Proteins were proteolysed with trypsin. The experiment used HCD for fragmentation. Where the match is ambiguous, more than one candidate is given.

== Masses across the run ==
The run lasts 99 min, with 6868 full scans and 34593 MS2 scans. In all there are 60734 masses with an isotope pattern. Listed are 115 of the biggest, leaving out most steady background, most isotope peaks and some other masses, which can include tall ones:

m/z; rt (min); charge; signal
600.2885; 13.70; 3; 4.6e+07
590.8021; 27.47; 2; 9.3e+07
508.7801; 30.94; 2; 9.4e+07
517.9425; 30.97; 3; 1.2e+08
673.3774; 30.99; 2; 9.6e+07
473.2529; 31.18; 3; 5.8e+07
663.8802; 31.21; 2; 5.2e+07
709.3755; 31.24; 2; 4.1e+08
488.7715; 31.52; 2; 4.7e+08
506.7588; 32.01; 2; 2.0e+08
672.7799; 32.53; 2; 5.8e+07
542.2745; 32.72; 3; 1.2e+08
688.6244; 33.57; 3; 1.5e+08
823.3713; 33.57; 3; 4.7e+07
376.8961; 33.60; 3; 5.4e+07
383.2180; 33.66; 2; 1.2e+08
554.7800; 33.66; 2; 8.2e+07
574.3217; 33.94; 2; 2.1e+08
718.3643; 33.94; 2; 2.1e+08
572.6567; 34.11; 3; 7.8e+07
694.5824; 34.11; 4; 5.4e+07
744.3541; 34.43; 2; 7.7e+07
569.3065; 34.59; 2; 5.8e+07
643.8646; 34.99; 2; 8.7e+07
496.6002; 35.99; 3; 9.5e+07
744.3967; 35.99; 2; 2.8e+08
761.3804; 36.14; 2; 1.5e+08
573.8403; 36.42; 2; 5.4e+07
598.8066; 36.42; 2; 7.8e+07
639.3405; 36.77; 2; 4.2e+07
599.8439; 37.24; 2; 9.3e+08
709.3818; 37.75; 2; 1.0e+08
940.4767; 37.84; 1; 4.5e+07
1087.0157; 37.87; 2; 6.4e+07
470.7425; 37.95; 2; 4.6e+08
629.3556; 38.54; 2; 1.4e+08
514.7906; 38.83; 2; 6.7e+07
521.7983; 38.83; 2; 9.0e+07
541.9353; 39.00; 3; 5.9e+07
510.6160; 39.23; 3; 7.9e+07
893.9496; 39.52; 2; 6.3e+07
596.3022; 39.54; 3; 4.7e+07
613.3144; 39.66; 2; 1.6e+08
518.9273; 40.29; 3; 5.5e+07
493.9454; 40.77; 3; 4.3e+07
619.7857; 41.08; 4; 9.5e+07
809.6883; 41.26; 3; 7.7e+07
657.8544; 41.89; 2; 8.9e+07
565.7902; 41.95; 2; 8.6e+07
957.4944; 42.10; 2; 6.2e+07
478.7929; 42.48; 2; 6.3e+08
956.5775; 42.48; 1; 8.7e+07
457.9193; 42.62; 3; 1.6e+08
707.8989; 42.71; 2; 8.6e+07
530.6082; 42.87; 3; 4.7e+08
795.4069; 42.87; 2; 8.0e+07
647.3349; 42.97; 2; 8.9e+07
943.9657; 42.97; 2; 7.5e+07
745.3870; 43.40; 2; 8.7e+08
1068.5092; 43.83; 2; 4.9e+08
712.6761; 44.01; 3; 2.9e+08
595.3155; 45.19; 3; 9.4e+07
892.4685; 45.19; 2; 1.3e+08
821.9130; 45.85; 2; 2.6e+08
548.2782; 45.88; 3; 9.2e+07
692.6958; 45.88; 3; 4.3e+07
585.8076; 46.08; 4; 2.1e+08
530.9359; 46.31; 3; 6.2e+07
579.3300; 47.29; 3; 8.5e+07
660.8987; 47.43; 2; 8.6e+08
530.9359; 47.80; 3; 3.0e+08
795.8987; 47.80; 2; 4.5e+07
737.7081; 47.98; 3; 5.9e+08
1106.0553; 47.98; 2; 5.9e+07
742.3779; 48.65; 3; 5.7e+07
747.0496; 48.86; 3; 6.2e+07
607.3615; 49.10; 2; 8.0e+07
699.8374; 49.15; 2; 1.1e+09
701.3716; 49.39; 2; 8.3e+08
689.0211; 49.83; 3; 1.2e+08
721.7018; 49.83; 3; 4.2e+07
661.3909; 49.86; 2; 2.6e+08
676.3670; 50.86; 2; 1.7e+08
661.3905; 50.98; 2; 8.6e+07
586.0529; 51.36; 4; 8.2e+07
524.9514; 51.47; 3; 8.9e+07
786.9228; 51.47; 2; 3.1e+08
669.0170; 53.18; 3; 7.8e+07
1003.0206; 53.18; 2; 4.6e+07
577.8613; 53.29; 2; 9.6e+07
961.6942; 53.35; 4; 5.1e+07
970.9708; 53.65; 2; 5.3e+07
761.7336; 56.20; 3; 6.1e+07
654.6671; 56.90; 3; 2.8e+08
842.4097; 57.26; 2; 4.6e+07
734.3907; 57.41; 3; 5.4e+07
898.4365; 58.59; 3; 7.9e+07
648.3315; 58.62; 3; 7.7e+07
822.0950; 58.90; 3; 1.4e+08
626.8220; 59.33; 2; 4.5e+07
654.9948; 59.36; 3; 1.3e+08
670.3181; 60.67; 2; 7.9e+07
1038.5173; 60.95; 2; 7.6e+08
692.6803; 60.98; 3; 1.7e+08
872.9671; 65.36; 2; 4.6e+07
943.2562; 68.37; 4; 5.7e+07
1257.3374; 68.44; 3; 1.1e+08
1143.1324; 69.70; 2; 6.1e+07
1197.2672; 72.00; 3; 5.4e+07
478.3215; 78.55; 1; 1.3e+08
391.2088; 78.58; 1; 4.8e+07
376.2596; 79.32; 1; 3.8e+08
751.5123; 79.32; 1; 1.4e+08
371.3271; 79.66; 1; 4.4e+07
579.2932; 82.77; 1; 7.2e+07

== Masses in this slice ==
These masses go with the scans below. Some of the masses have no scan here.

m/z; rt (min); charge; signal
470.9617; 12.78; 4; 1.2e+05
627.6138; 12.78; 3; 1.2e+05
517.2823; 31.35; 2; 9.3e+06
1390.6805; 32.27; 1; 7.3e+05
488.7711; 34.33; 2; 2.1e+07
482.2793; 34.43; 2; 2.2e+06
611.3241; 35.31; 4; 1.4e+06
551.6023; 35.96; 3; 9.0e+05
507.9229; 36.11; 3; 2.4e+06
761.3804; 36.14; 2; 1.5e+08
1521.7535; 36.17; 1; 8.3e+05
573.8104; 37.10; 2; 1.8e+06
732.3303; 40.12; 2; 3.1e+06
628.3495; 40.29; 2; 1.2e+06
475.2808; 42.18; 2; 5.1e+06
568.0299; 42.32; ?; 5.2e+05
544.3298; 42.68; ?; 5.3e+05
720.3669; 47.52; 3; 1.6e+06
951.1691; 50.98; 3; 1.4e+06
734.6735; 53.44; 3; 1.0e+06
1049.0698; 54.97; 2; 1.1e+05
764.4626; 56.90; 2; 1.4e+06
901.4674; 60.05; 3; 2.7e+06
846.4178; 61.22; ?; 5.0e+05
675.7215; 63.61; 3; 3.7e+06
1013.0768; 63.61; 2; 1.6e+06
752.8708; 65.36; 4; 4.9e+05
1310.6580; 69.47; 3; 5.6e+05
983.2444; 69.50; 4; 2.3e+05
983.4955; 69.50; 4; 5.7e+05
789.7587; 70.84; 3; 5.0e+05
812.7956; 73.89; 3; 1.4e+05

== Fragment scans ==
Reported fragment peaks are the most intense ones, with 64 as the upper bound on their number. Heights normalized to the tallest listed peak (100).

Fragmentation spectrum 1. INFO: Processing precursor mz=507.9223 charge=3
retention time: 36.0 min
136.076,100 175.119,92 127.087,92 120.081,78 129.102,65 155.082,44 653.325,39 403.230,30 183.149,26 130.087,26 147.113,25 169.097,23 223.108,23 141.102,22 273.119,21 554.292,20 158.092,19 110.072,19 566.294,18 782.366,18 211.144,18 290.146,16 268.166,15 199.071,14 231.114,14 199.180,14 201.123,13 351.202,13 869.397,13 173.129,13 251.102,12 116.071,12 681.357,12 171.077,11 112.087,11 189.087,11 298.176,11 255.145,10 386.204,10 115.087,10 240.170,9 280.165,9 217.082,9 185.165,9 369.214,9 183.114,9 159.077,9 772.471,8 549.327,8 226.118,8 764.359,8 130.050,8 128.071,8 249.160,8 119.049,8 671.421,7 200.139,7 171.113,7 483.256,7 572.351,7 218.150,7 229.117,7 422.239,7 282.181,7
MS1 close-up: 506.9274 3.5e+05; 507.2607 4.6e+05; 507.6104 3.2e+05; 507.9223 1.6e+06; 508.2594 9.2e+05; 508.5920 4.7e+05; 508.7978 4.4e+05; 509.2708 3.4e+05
Marked peaks:
m/z 175.119: y1
m/z 290.146: y2
m/z 403.230: y3
m/z 566.294: y4
m/z 653.325: y5
m/z 782.366: y6
m/z 869.397: y7
m/z 169.097: b2
m/z 282.181: b3
m/z 369.214: b4
m/z 554.292: b6
m/z 158.092: y1-NH3
m/z 273.119: y2-NH3
m/z 386.204: y3-NH3
m/z 764.359: y6-H2O
m/z 351.202: b4-H2O
m/z 422.239: b5-H2O
m/z 141.102: a2
m/z 280.165: int. PLS-H2O
m/z 298.176: int. PLS
m/z 483.256: int. PLSAN
m/z 112.087: imm(R-NH3)
m/z 136.076: imm(Y)
Peptide matches:
#1 APLSANVSESYLDR | 99%

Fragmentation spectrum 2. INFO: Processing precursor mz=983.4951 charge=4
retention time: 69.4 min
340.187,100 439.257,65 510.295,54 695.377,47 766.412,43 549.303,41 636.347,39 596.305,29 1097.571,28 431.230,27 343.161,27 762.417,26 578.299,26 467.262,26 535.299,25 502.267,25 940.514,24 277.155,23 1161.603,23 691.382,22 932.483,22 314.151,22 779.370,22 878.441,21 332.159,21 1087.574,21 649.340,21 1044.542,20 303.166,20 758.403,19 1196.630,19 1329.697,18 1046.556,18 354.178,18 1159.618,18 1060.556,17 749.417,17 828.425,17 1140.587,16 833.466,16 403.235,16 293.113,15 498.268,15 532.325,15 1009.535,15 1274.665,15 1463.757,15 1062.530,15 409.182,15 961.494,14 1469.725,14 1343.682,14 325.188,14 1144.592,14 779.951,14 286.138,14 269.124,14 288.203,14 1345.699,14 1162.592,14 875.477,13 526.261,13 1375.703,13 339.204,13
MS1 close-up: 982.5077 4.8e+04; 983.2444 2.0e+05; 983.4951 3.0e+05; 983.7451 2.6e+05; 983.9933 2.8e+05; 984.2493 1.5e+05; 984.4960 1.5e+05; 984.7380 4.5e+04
Marked peaks:
m/z 303.166: y3
m/z 828.425: y9
m/z 1463.757: y15
m/z 354.178: b4
m/z 467.262: b5
m/z 596.305: b6
m/z 695.377: b7
m/z 766.412: b8
m/z 1097.571: b11
m/z 1196.630: b12
m/z 1343.682: b13
m/z 286.138: y3-NH3
m/z 1060.556: y11-H2O
m/z 1159.618: y12-H2O
m/z 1345.699: y14-NH3
m/z 578.299: b6-H2O
m/z 932.483: b10-H2O
m/z 269.124: int. PNG
m/z 314.151: int. PSF-H2O
m/z 332.159: int. PSF
m/z 339.204: int. QPI
m/z 340.187: int. PIE
m/z 431.230: int. PSFV
m/z 439.257: int. PIEV
m/z 510.295: int. PIEVA
m/z 526.261: int. PNGGTV
m/z 691.382: int. PSFVFL
Peptide matches:
#1 AGQPIEVAPSFVFLASNQC(cam)SSYITGQVLHPNGGTVVNA via the M+1 peak | 85%
#2 other | 15%

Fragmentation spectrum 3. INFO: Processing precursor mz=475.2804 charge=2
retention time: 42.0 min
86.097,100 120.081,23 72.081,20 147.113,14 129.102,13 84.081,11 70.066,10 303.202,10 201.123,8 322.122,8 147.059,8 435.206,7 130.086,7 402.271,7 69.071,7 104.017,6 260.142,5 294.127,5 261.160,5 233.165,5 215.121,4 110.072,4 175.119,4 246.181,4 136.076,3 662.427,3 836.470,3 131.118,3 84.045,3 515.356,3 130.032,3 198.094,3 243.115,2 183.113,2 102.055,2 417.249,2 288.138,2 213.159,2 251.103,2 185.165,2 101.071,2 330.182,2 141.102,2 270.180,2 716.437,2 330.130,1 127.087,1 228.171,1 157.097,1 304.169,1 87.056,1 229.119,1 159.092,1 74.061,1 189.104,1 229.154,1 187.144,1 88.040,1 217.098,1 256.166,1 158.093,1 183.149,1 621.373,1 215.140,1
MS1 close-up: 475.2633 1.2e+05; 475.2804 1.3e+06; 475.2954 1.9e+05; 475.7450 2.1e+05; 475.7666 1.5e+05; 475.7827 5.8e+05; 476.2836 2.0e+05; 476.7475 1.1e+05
Marked peaks:
m/z 147.113: y1
m/z 246.181: y2
m/z 303.202: y3
m/z 402.271: y4
m/z 515.356: y5
m/z 662.427: y6
m/z 836.470: y7
m/z 288.138: b2
m/z 435.206: b3
m/z 129.102: y1-H2O
m/z 130.086: y1-NH3
m/z 228.171: y2-H2O
m/z 229.154: y2-NH3
m/z 260.142: a2
m/z 157.097: int. VG
m/z 185.165: int. LV-CO
m/z 213.159: int. LV
m/z 233.165: int. FL-CO
m/z 256.166: int. VGV
m/z 261.160: int. FL
m/z 270.180: int. LVG
m/z 294.127: int. C(pam)F-CO
m/z 322.122: int. C(pam)F
m/z 417.249: int. FLVG
m/z 72.081: imm(V)
m/z 84.081: imm(K-NH3)
m/z 86.097: imm(L/I)
m/z 120.081: imm(F)
Peptide matches:
#1 IC(pam)FLVGVK | 90%

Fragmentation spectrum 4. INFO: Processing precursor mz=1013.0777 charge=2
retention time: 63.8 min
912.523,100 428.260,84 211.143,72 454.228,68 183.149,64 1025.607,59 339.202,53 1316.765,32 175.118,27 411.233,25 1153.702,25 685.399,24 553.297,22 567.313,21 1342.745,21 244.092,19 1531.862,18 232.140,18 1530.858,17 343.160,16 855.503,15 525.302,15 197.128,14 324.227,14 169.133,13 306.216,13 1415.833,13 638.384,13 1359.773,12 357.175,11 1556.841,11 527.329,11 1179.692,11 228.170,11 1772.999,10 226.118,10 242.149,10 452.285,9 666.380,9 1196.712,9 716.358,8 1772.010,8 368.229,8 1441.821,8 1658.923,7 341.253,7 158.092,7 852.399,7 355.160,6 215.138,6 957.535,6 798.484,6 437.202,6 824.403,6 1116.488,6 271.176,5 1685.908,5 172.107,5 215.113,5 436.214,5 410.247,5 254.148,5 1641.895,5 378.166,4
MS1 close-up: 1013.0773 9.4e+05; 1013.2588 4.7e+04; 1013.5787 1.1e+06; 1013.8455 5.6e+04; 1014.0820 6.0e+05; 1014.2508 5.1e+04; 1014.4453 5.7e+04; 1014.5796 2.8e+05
Marked peaks:
m/z 175.118: y1
m/z 232.140: y2
m/z 428.260: y4
m/z 527.329: y5
m/z 685.399: y7
m/z 798.484: y8
m/z 855.503: y9
m/z 912.523: y10
m/z 1025.607: y11
m/z 1196.712: y12
m/z 1359.773: y13
m/z 211.143: b2
m/z 324.227: b3
m/z 452.285: b4
m/z 567.313: b5
m/z 666.380: b6
m/z 158.092: y1-NH3
m/z 215.113: y2-NH3
m/z 410.247: y4-H2O
m/z 411.233: y4-NH3
m/z 1179.692: y12-NH3
m/z 1342.745: y13-NH3
m/z 1441.821: y14-NH3
m/z 1556.841: y15-NH3
m/z 306.216: b3-H2O
m/z 183.149: a2
m/z 638.384: a6
m/z 169.133: int. VP-CO
m/z 197.128: int. VP
m/z 242.149: int. LQ
m/z 244.092: int. QD
m/z 254.148: int. PVG
m/z 339.202: int. PLQ
m/z 343.160: int. QDV
m/z 357.175: int. LQD
m/z 378.166: int. DVY
m/z 454.228: int. PLQD
m/z 553.297: int. PLQDV
m/z 716.358: int. PLQDVY
Peptide matches:
#1 LPLQDVYK(carb)IGGIGTVPVGR | 90%

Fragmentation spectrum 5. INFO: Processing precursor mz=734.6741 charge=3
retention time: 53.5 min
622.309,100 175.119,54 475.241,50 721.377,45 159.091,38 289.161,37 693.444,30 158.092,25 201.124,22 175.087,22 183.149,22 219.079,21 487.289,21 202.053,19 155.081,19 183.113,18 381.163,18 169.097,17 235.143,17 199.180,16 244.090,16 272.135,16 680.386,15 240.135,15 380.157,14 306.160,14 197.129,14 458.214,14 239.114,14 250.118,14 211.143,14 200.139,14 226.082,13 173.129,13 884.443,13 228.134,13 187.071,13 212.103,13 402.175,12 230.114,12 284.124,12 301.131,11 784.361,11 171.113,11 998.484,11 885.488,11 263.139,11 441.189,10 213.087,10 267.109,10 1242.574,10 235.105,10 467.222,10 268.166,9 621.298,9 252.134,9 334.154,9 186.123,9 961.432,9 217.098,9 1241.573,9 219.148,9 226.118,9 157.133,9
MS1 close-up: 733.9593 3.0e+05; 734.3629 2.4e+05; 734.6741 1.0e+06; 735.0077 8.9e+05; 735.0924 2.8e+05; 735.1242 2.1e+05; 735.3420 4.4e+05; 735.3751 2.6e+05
Marked peaks:
m/z 175.119: y1
m/z 289.161: y3
m/z 475.241: y4
m/z 622.309: y5
m/z 721.377: y6
m/z 884.443: y7
m/z 998.484: y8
m/z 1241.573: y11
m/z 219.079: b2
m/z 158.092: y1-NH3
m/z 272.135: y3-NH3
m/z 458.214: y4-NH3
m/z 155.081: b2-CH4SO
m/z 284.124: b3-CH4SO
m/z 621.298: b6-CH4SO
m/z 784.361: b7-CH4SO
m/z 171.113: int. LG
m/z 173.129: int. VT-CO
m/z 183.113: int. VT-H2O
m/z 187.071: int. GE
m/z 201.124: int. VT
m/z 228.134: int. LGG
m/z 235.143: int. YV-CO
m/z 239.114: int. TH
m/z 263.139: int. YV
m/z 301.131: int. HY
m/z 306.160: int. FW-CO
m/z 334.154: int. FW
m/z 402.175: int. THY
m/z 467.222: int. EVTH
m/z 159.091: imm(W)
m/z 1242.574: y11 13C
Peptide matches:
#1 AM(ox)EVTHYLGGENYVFWGGR | 99%

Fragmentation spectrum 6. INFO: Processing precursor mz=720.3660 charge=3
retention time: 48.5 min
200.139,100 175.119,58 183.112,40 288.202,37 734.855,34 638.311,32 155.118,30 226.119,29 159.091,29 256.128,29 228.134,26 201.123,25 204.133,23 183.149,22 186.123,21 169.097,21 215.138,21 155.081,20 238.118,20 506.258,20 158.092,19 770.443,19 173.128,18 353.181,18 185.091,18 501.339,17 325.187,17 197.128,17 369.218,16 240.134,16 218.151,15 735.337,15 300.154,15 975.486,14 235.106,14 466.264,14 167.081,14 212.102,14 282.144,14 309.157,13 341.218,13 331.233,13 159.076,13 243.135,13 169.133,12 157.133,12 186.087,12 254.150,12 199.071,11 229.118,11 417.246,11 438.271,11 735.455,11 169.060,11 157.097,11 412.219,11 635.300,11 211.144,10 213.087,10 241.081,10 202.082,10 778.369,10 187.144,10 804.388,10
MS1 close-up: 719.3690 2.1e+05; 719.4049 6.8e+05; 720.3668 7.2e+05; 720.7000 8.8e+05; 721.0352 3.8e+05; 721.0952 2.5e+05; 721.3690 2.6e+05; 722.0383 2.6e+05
Marked peaks: -
Peptide matches: no peptide assigned

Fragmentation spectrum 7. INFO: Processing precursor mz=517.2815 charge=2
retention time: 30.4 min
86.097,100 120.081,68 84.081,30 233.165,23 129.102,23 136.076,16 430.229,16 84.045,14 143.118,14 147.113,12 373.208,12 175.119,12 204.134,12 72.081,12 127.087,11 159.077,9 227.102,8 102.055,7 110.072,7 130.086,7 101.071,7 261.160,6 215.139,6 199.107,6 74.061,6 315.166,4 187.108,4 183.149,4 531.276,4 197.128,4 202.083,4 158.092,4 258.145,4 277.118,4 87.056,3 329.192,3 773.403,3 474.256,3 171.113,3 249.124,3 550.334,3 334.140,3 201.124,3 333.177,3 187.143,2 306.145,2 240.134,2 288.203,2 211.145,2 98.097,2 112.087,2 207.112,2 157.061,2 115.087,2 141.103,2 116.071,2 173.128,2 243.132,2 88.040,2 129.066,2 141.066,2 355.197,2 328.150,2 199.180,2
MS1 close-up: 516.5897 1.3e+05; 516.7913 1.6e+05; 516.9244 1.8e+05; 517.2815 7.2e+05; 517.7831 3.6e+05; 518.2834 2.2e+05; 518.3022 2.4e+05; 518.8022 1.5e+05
Marked peaks:
m/z 147.113: y1
m/z 373.208: y3
m/z 474.256: y4
m/z 773.403: y6
m/z 261.160: b2
m/z 129.102: y1-H2O
m/z 130.086: y1-NH3
m/z 258.145: y2-H2O
m/z 355.197: y3-H2O
m/z 233.165: a2
m/z 171.113: int. TP-CO
m/z 187.143: int. IT-CO
m/z 197.128: int. IT-H2O
m/z 199.107: int. TP
m/z 215.139: int. IT
m/z 227.102: int. PE
m/z 306.145: int. FE(cam)-CO
m/z 328.150: int. TPE
m/z 334.140: int. FE(cam)
m/z 74.061: imm(T)
m/z 84.045: imm(E-H2O)
m/z 84.081: imm(K-NH3)
m/z 86.097: imm(L/I)
m/z 102.055: imm(E)
m/z 120.081: imm(F)
Peptide matches:
#1 LFE(cam)ITPEK | 45%
#2 LFEITPE(cam)K | 20%
#3 (cam)-LFEITPEK | 5%
#4 other | 30%

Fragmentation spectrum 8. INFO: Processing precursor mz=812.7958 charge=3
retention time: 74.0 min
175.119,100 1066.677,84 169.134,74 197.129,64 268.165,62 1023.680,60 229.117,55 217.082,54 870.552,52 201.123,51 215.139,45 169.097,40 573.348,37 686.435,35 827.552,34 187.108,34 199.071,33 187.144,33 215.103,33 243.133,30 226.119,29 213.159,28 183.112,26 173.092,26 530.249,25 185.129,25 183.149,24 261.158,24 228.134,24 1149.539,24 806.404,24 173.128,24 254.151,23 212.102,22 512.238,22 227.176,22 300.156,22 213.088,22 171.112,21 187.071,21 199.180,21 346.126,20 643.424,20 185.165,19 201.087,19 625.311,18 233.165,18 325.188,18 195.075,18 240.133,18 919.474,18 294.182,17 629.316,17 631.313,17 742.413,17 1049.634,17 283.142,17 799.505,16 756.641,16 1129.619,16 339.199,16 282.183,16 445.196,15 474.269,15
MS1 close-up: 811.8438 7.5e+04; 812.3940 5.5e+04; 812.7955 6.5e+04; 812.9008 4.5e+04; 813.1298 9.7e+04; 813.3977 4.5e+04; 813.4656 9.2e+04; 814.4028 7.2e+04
Marked peaks:
m/z 175.119: y1
m/z 573.348: y4
m/z 686.435: y5
m/z 799.505: y6
m/z 870.552: y7
m/z 1066.677: y9
m/z 229.117: b2
m/z 300.156: b3
m/z 530.249: b5
m/z 742.413: b7
m/z 1049.634: y9-NH3
m/z 512.238: b5-H2O
m/z 625.311: b6-H2O
m/z 201.123: a2
m/z 268.165: int. APV
m/z 282.183: int. LAP
m/z 346.126: int. SEE
m/z 445.196: int. VSEE
Peptide matches:
#1 IDAETLVVSEELAPVAILNK(carb)IR | 40%
#2 other | 60%

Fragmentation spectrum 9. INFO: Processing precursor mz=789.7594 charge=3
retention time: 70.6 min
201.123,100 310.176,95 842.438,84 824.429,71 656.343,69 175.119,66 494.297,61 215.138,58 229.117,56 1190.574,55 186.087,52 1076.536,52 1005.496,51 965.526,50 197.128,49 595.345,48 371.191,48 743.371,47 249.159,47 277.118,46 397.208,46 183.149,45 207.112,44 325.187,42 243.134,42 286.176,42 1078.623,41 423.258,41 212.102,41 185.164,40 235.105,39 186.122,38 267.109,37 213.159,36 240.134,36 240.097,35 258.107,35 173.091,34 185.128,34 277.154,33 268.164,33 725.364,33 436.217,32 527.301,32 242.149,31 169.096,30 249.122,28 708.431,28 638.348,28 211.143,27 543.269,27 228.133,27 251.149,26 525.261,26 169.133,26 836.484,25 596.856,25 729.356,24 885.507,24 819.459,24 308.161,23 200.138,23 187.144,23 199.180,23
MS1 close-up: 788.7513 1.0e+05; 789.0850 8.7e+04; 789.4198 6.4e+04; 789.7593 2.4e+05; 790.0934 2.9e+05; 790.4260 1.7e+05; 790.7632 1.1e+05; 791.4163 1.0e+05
Marked peaks:
m/z 310.176: y2
m/z 423.258: y3
m/z 494.297: y4
m/z 595.345: y5
m/z 708.431: y6
m/z 836.484: y7
m/z 965.526: y8
m/z 1078.623: y9
m/z 277.154: b2
m/z 527.301: b4
m/z 656.343: b5
m/z 743.371: b6
m/z 842.438: b7
m/z 1005.496: b8
m/z 1076.536: b9
m/z 1190.574: b10
m/z 819.459: y7-NH3
m/z 725.364: b6-H2O
m/z 824.429: b7-H2O
m/z 249.159: a2
m/z 268.164: int. LTA-H2O
m/z 286.176: int. LTA
m/z 371.191: int. LEQ
Peptide matches:
#1 LYLHESVYANVLEQLTALYK | 99%

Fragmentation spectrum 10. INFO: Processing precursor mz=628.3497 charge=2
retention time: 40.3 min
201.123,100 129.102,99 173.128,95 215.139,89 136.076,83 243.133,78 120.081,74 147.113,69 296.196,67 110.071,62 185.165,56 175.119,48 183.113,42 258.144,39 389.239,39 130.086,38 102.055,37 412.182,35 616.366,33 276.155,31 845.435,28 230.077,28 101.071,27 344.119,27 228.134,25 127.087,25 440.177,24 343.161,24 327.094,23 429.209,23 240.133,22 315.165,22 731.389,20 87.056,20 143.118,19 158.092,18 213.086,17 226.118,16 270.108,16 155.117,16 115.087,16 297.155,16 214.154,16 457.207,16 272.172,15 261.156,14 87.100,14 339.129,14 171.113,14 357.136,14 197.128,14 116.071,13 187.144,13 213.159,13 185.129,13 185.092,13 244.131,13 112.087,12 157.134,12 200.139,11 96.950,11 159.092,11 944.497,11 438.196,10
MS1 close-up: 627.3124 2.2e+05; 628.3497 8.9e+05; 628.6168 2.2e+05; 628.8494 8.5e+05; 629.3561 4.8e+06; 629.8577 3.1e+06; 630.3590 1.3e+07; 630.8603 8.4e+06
Marked peaks:
m/z 147.113: y1
m/z 261.156: y2
m/z 243.133: b2
m/z 129.102: y1-H2O
m/z 130.086: y1-NH3
m/z 244.131: y2-NH3
m/z 315.165: y3-NH3
m/z 215.139: a2
m/z 87.056: imm(N)
m/z 102.055: imm(E)
Peptide matches:
#1 LEIPDGSVLANK | 90%

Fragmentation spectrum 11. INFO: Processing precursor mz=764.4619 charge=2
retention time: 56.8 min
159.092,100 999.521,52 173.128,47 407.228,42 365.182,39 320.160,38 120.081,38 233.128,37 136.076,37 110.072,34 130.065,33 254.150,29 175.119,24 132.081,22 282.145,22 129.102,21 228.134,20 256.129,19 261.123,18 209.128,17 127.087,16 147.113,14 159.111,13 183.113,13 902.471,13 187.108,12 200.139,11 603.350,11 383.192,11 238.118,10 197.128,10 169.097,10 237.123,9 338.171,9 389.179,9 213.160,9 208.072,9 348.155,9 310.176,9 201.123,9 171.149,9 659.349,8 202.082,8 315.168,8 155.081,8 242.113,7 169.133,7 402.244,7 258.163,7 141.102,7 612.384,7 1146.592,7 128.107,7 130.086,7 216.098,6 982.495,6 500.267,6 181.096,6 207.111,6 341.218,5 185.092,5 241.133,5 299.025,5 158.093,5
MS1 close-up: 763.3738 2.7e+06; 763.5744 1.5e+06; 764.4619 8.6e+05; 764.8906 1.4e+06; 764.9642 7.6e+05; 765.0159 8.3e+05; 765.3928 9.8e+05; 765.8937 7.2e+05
Marked peaks:
m/z 147.113: y1
m/z 310.176: y2
m/z 407.228: y3
m/z 603.350: y5
m/z 187.108: b2
m/z 129.102: y1-H2O
m/z 130.086: y1-NH3
m/z 169.097: b2-H2O
m/z 256.129: b3-H2O
m/z 159.111: a2
m/z 136.076: imm(Y)
Peptide matches:
#1 VSSVQVIVIPVPYK | 90%

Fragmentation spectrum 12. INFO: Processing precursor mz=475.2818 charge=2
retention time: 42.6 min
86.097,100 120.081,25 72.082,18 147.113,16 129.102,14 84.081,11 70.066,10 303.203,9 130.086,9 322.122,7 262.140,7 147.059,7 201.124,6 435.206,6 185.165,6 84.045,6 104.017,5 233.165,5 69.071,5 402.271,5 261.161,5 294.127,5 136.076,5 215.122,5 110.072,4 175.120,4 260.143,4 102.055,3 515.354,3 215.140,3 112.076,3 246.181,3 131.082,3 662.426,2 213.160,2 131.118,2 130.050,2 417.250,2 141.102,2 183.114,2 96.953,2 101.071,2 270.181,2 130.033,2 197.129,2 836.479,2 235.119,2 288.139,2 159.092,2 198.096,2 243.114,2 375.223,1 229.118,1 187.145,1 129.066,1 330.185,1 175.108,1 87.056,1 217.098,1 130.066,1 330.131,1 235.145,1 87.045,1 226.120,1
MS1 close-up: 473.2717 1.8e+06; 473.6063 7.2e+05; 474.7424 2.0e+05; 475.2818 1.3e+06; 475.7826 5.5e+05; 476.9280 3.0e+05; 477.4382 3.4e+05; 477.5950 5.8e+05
Same precursor as scan 3. The peaks in common include scan 3's b2, b3, y1, y2, y3, y4, y5 and y6.
Marked peaks:
m/z 147.113: y1
m/z 246.181: y2
m/z 303.203: y3
m/z 402.271: y4
m/z 515.354: y5
m/z 662.426: y6
m/z 288.139: b2
m/z 435.206: b3
m/z 129.102: y1-H2O
m/z 130.086: y1-NH3
m/z 260.143: a2
m/z 185.165: int. LV-CO
m/z 213.160: int. LV
m/z 233.165: int. FL-CO
m/z 261.161: int. FL
m/z 270.181: int. LVG
m/z 294.127: int. C(pam)F-CO
m/z 322.122: int. C(pam)F
m/z 417.250: int. FLVG
m/z 72.082: imm(V)
m/z 84.081: imm(K-NH3)
m/z 86.097: imm(L/I)
m/z 120.081: imm(F)
Peptide matches:
#1 IC(pam)FLVGVK | 75%
#2 other | 25%

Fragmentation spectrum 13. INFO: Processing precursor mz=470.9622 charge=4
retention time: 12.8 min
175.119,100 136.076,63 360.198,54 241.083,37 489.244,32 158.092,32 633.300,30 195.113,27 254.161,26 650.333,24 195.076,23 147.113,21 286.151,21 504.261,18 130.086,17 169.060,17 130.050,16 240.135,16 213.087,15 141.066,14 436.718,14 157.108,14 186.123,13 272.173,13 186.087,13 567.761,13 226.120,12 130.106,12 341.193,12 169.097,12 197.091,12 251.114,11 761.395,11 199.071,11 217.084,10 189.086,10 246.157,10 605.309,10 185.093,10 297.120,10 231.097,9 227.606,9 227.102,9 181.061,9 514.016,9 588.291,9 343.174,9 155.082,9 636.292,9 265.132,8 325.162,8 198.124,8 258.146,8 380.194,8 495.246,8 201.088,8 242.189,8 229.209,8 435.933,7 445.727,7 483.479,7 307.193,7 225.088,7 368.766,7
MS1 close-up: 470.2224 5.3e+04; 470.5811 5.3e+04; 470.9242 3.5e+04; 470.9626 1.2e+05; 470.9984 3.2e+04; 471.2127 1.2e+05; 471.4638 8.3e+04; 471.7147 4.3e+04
Marked peaks:
m/z 175.119: y1
m/z 360.198: y3
m/z 489.244: y4
m/z 254.161: b2
m/z 341.193: b3
m/z 504.261: b4
m/z 633.300: b5
m/z 761.395: b6
m/z 445.727: b7++
m/z 567.761: b9++
m/z 157.108: y1-H2O
m/z 158.092: y1-NH3
m/z 286.151: y2-NH3
m/z 343.174: y3-NH3
m/z 436.718: b7-H2O++
m/z 605.309: a5
m/z 185.093: int. PS
m/z 186.087: int. GQ
m/z 240.135: int. EK-H2O
m/z 258.146: int. EK
m/z 136.076: imm(Y)
Peptide matches:
#1 RPSYEKEEDEEEGQR | 99%

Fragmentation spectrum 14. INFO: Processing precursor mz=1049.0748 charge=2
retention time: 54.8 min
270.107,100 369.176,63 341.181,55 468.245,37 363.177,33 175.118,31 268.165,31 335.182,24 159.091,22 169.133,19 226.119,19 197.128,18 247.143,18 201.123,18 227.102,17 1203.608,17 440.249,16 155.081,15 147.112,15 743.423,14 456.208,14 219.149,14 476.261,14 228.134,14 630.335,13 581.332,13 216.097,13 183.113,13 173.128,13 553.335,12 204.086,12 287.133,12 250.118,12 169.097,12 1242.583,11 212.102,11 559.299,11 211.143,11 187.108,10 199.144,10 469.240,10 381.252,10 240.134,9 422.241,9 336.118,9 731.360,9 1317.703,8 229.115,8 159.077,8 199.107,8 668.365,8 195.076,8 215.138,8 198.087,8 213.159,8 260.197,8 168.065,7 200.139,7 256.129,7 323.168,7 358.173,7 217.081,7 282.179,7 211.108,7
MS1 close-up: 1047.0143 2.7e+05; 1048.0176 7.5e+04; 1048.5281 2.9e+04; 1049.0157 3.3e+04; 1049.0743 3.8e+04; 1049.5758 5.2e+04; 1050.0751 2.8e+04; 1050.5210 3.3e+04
Marked peaks: -
Peptide matches: unknown

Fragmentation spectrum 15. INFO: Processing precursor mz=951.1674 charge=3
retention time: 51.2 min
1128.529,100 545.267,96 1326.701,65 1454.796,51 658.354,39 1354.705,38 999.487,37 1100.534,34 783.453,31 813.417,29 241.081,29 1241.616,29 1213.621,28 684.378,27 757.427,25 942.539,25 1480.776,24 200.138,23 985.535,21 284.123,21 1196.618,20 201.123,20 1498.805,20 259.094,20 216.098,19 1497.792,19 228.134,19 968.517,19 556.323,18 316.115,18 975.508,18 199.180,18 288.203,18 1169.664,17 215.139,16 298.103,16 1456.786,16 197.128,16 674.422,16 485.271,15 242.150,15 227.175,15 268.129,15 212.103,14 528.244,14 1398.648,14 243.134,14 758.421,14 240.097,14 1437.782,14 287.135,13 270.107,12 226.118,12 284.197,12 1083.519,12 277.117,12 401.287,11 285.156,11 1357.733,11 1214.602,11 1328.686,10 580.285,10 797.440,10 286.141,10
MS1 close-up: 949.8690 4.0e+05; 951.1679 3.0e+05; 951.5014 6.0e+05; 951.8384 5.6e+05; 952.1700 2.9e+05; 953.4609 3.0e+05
Marked peaks: -
Peptide matches: no confident match

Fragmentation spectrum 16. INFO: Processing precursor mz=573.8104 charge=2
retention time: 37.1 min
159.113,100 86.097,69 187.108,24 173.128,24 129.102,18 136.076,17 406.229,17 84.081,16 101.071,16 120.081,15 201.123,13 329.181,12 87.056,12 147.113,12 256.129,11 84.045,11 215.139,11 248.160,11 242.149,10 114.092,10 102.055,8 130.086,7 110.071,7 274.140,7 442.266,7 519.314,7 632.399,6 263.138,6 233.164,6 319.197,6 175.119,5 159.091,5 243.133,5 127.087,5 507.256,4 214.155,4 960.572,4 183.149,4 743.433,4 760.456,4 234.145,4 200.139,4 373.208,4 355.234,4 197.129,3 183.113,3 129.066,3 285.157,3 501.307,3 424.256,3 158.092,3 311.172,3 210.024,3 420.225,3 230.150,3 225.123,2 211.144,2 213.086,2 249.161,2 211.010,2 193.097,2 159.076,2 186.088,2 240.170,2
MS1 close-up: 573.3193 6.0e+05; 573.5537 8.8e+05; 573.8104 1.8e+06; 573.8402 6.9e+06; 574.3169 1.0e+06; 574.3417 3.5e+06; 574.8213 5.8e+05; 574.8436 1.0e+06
Marked peaks:
m/z 147.113: y1
m/z 234.145: y2
m/z 420.225: y3
m/z 507.256: y4
m/z 243.133: b2
m/z 129.102: y1-H2O
m/z 130.086: y1-NH3
m/z 225.123: b2-H2O
m/z 215.139: a2
m/z 329.181: a3
m/z 285.157: int. NAV
m/z 84.045: imm(E-H2O)
m/z 84.081: imm(K-NH3)
m/z 86.097: imm(L/I)
m/z 87.056: imm(N)
m/z 102.055: imm(E)
m/z 159.091: imm(W)
Peptide matches:
#1 LENAVLSWSK | 99%
Probable second peptide in the scan: SVSLQLISATK (2+, m/z 573.84): b2 187.108, y2 248.160, b3 274.140, y3 319.197, y4 406.229, y5 519.314, y6 632.399, y7 760.456, y9 960.572

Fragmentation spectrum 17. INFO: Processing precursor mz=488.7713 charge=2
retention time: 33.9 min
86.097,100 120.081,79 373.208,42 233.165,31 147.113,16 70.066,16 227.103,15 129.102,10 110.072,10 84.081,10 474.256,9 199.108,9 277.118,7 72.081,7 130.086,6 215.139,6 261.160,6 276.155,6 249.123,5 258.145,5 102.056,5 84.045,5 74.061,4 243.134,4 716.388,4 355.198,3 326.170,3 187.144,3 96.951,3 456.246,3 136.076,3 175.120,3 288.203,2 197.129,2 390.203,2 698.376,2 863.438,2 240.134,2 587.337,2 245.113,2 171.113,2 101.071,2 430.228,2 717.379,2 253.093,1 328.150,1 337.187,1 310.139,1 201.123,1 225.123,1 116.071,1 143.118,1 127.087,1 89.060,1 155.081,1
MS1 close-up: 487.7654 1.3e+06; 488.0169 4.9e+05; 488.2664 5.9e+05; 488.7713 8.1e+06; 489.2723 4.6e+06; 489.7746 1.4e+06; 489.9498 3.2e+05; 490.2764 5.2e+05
Marked peaks:
m/z 147.113: y1
m/z 276.155: y2
m/z 373.208: y3
m/z 474.256: y4
m/z 587.337: y5
m/z 716.388: y6
m/z 261.160: b2
m/z 390.203: b3
m/z 129.102: y1-H2O
m/z 130.086: y1-NH3
m/z 258.145: y2-H2O
m/z 355.198: y3-H2O
m/z 456.246: y4-H2O
m/z 698.376: y6-H2O
m/z 233.165: a2
m/z 171.113: int. TP-CO
m/z 187.144: int. IT-CO
m/z 197.129: int. IT-H2O
m/z 199.108: int. TP
m/z 215.139: int. IT
m/z 225.123: int. EI-H2O
m/z 227.103: int. PE
m/z 243.134: int. EI
m/z 249.123: int. FE-CO
m/z 277.118: int. FE
m/z 310.139: int. TPE-H2O
m/z 328.150: int. TPE
m/z 70.066: imm(P)
m/z 74.061: imm(T)
m/z 84.045: imm(E-H2O)
m/z 84.081: imm(K-NH3)
m/z 86.097: imm(L/I)
m/z 102.056: imm(E)
m/z 120.081: imm(F)
Peptide matches:
#1 LFEITPEK | 99%

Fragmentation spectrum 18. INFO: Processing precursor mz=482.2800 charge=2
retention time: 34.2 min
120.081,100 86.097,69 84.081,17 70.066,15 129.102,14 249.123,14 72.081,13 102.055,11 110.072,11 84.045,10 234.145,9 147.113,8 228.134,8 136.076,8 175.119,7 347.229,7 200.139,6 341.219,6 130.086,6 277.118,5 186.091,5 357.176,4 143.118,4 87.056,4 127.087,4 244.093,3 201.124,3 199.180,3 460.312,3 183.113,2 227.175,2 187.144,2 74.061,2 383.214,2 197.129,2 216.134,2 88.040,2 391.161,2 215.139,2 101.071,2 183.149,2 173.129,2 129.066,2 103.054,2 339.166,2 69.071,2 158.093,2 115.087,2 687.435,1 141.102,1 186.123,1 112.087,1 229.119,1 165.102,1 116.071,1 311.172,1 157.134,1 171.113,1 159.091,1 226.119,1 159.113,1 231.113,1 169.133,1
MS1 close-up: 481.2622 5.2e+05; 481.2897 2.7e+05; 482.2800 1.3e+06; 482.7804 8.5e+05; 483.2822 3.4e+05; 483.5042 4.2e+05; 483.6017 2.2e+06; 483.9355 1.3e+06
Marked peaks:
m/z 147.113: y1
m/z 234.145: y2
m/z 347.229: y3
m/z 460.312: y4
m/z 687.435: y6
m/z 277.118: b2
m/z 391.161: b3
m/z 129.102: y1-H2O
m/z 130.086: y1-NH3
m/z 216.134: y2-H2O
m/z 249.123: a2
m/z 173.129: int. LS-CO
m/z 183.113: int. LS-H2O
m/z 199.180: int. LI-CO
m/z 200.139: int. NL-CO
m/z 201.124: int. LS
m/z 227.175: int. LI
m/z 228.134: int. NL
m/z 244.093: int. EN
m/z 339.166: int. ENL-H2O
m/z 341.219: int. NLI
m/z 357.176: int. ENL
m/z 84.045: imm(E-H2O)
m/z 84.081: imm(K-NH3)
m/z 86.097: imm(L/I)
m/z 87.056: imm(N)
m/z 102.055: imm(E)
m/z 120.081: imm(F)
Peptide matches:
#1 FENLILSK | 99%

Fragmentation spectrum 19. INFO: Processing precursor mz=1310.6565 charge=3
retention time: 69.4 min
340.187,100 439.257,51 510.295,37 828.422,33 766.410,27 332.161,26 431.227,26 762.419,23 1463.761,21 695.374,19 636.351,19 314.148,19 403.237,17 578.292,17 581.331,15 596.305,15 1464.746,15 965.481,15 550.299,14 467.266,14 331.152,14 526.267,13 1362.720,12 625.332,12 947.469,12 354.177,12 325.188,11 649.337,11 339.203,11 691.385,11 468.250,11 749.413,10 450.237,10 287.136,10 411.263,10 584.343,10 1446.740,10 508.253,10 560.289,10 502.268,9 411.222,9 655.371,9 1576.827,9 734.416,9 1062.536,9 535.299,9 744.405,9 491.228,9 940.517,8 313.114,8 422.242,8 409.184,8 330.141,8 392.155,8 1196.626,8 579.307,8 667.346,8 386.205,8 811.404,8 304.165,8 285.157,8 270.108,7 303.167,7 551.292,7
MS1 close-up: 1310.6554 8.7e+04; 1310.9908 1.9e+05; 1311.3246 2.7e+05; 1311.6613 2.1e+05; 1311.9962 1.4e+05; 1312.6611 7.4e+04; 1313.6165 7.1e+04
Marked peaks:
m/z 303.167: y3
m/z 828.422: y9
m/z 965.481: y10
m/z 1362.720: y14
m/z 1463.761: y15
m/z 354.177: b4
m/z 467.266: b5
m/z 596.305: b6
m/z 695.374: b7
m/z 766.410: b8
m/z 1196.626: b12
m/z 285.157: y3-H2O
m/z 947.469: y10-H2O
m/z 1446.740: y15-NH3
m/z 450.237: b5-NH3
m/z 578.292: b6-H2O
m/z 287.136: int. TGQ
m/z 314.148: int. PSF-H2O
m/z 330.141: int. SNQ
m/z 332.161: int. PSF
m/z 339.203: int. QPI
m/z 340.187: int. PIE
m/z 386.205: int. LASN
m/z 431.227: int. PSFV
m/z 439.257: int. PIEV
m/z 510.295: int. PIEVA
m/z 691.385: int. PSFVFL
Peptide matches:
#1 AGQPIEVAPSFVFLASNQC(cam)SSYITGQVLHPNGGTVVNA | 90%

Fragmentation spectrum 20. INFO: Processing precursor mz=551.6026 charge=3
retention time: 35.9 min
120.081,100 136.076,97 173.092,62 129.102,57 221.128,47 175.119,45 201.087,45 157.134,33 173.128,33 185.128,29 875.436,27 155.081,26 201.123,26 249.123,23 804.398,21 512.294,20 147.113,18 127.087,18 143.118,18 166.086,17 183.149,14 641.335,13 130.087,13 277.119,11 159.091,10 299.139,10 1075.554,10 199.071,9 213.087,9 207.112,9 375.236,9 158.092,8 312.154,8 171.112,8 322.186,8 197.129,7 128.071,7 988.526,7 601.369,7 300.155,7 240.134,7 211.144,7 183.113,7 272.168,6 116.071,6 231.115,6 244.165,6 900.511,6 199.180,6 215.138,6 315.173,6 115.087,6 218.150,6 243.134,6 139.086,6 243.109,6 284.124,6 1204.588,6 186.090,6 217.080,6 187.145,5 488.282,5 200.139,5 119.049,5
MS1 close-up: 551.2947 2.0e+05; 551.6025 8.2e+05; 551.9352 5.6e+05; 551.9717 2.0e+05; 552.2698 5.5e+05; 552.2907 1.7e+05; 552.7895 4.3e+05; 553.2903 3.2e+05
Marked peaks:
m/z 175.119: y1
m/z 375.236: y3
m/z 512.294: y4
m/z 641.335: y5
m/z 804.398: y6
m/z 875.436: y7
m/z 988.526: y8
m/z 1075.554: y9
m/z 1204.588: y10
m/z 201.087: b2
m/z 158.092: y1-NH3
m/z 284.124: b3-H2O
m/z 173.092: a2
m/z 157.134: int. LA-CO
m/z 173.128: int. SL-CO
m/z 183.113: int. SL-H2O
m/z 185.128: int. LA
m/z 199.071: int. ES-H2O
m/z 201.123: int. SL
m/z 217.080: int. ES
m/z 221.128: int. TF-CO
m/z 231.115: int. TF-H2O
m/z 249.123: int. TF
m/z 277.119: int. FE
m/z 120.081: imm(F)
m/z 136.076: imm(Y)
Peptide matches:
#1 AETFESLAYEHTVR | 99%

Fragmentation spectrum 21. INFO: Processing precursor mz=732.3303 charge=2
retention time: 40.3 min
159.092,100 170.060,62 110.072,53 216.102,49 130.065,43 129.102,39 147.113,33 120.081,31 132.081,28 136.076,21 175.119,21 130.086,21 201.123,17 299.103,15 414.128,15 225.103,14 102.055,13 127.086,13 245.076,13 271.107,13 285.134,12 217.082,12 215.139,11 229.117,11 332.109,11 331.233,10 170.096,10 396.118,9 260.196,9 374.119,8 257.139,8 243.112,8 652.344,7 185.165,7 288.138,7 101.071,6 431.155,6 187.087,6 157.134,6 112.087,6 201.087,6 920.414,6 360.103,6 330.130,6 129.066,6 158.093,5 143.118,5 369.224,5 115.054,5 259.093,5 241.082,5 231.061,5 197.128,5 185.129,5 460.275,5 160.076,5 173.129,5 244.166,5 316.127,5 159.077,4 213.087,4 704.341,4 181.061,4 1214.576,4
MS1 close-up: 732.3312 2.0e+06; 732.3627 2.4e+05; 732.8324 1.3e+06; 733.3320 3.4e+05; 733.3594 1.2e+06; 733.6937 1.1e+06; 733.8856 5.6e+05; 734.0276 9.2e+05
Marked peaks:
m/z 147.113: y1
m/z 260.196: y2
m/z 331.233: y3
m/z 460.275: y4
m/z 704.341: y6
m/z 920.414: y8
m/z 316.127: b2
m/z 431.155: b3
m/z 129.102: y1-H2O
m/z 130.086: y1-NH3
m/z 288.138: a2
m/z 330.130: int. EEA
m/z 332.109: int. TDD
m/z 360.103: int. DDE
m/z 374.119: int. DEE
m/z 102.055: imm(E)
m/z 159.092: imm(W)
Peptide matches:
#1 WEDLTDDEEAIK | 99%

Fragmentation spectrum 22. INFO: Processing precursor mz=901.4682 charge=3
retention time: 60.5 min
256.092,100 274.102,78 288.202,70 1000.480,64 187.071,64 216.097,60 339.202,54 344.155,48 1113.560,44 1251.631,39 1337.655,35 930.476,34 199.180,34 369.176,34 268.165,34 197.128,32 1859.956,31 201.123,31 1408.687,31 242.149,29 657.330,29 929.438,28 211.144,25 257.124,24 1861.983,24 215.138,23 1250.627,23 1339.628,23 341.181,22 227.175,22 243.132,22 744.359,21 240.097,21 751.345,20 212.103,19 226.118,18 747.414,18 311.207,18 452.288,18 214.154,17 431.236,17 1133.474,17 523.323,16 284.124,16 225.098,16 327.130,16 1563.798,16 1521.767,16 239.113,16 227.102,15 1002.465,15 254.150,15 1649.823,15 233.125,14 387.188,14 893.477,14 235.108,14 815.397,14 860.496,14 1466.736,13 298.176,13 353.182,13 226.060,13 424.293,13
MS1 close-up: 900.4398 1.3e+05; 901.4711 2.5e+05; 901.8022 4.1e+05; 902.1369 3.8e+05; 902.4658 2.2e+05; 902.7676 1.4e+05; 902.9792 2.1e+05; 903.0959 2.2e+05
Marked peaks:
m/z 431.236: y3
m/z 657.330: y5
m/z 744.359: y6
m/z 815.397: y7
m/z 929.438: y8
m/z 1000.480: y9
m/z 1113.560: y10
m/z 1250.627: y11
m/z 1337.655: y12
m/z 1408.687: y13
m/z 1521.767: y14
m/z 1649.823: y16
m/z 1859.956: y18
m/z 930.476: y18++
m/z 187.071: b2
m/z 274.102: b3
m/z 387.188: b4
m/z 256.092: b3-H2O
m/z 369.176: b4-H2O
m/z 242.149: int. IGA
m/z 257.124: int. ANA
m/z 268.165: int. PIG
m/z 339.202: int. QIP
m/z 344.155: int. SQQ
m/z 452.288: int. QIPI
m/z 523.323: int. PIGALA
Peptide matches:
#1 DASLSQQIPIGALASHLANASPEQQR | 99%

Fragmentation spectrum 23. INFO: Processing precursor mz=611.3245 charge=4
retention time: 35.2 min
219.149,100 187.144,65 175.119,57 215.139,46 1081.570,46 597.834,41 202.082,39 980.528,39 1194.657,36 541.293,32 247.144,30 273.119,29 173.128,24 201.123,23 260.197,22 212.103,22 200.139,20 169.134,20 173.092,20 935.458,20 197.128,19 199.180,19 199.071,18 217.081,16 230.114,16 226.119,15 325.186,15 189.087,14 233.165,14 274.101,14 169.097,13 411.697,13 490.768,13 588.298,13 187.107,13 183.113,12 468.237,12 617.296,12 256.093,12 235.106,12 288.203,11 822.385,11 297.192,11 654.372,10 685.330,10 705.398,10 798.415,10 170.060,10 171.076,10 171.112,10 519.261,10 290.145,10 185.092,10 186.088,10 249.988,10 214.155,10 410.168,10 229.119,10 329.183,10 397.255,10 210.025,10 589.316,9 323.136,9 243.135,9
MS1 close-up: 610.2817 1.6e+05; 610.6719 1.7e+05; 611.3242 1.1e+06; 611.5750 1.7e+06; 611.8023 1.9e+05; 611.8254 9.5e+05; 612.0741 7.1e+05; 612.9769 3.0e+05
Marked peaks:
m/z 260.197: y2
m/z 397.255: y3
m/z 980.528: y9
m/z 490.768: y9++
m/z 1081.570: y10
m/z 541.293: y10++
m/z 1194.657: y11
m/z 597.834: y11++
m/z 654.372: y12++
m/z 247.144: b2
m/z 519.261: b5
m/z 589.316: y11-NH3++
m/z 219.149: a2
m/z 202.082: int. GGS
m/z 212.103: int. GAT-H2O
m/z 230.114: int. GAT
m/z 256.093: int. SEG-H2O
m/z 273.119: int. SNA
m/z 274.101: int. SEG
m/z 329.183: int. LTGG
Peptide matches:
#1 FVSNAK(carb)SEGATILTGGSRPEHLK | 35%
#2 other | 65%

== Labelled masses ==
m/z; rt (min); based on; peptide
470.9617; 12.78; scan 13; RPSYEKEEDEEEGQR
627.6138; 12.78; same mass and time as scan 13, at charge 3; RPSYEKEEDEEEGQR
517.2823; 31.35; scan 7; LFE(cam)ITPEK (only a guess)
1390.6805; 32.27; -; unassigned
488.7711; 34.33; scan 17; LFEITPEK
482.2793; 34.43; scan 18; FENLILSK
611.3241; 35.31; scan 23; FVSNAK(carb)SEGATILTGGSRPEHLK (only a guess)
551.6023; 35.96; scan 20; AETFESLAYEHTVR
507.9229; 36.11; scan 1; APLSANVSESYLDR
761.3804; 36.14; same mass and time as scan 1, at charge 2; APLSANVSESYLDR
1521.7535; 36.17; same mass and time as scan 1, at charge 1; APLSANVSESYLDR
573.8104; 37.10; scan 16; LENAVLSWSK
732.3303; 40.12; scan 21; WEDLTDDEEAIK
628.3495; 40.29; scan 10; LEIPDGSVLANK
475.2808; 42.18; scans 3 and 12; IC(pam)FLVGVK
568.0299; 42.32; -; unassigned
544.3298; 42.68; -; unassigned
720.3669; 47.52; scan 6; unassigned
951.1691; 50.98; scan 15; unassigned
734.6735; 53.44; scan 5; AM(ox)EVTHYLGGENYVFWGGR
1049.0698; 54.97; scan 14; unassigned
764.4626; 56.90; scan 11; VSSVQVIVIPVPYK
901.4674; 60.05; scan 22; DASLSQQIPIGALASHLANASPEQQR
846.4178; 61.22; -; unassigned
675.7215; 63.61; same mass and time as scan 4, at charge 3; LPLQDVYK(carb)IGGIGTVPVGR
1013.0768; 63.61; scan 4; LPLQDVYK(carb)IGGIGTVPVGR
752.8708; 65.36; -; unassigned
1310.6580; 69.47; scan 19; AGQPIEVAPSFVFLASNQC(cam)SSYITGQVLHPNGGTVVNA
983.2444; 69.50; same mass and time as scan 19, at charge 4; AGQPIEVAPSFVFLASNQC(cam)SSYITGQVLHPNGGTVVNA
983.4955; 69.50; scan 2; AGQPIEVAPSFVFLASNQC(cam)SSYITGQVLHPNGGTVVNA via the M+1 peak
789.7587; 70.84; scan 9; LYLHESVYANVLEQLTALYK
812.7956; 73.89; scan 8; IDAETLVVSEELAPVAILNK(carb)IR (only a guess)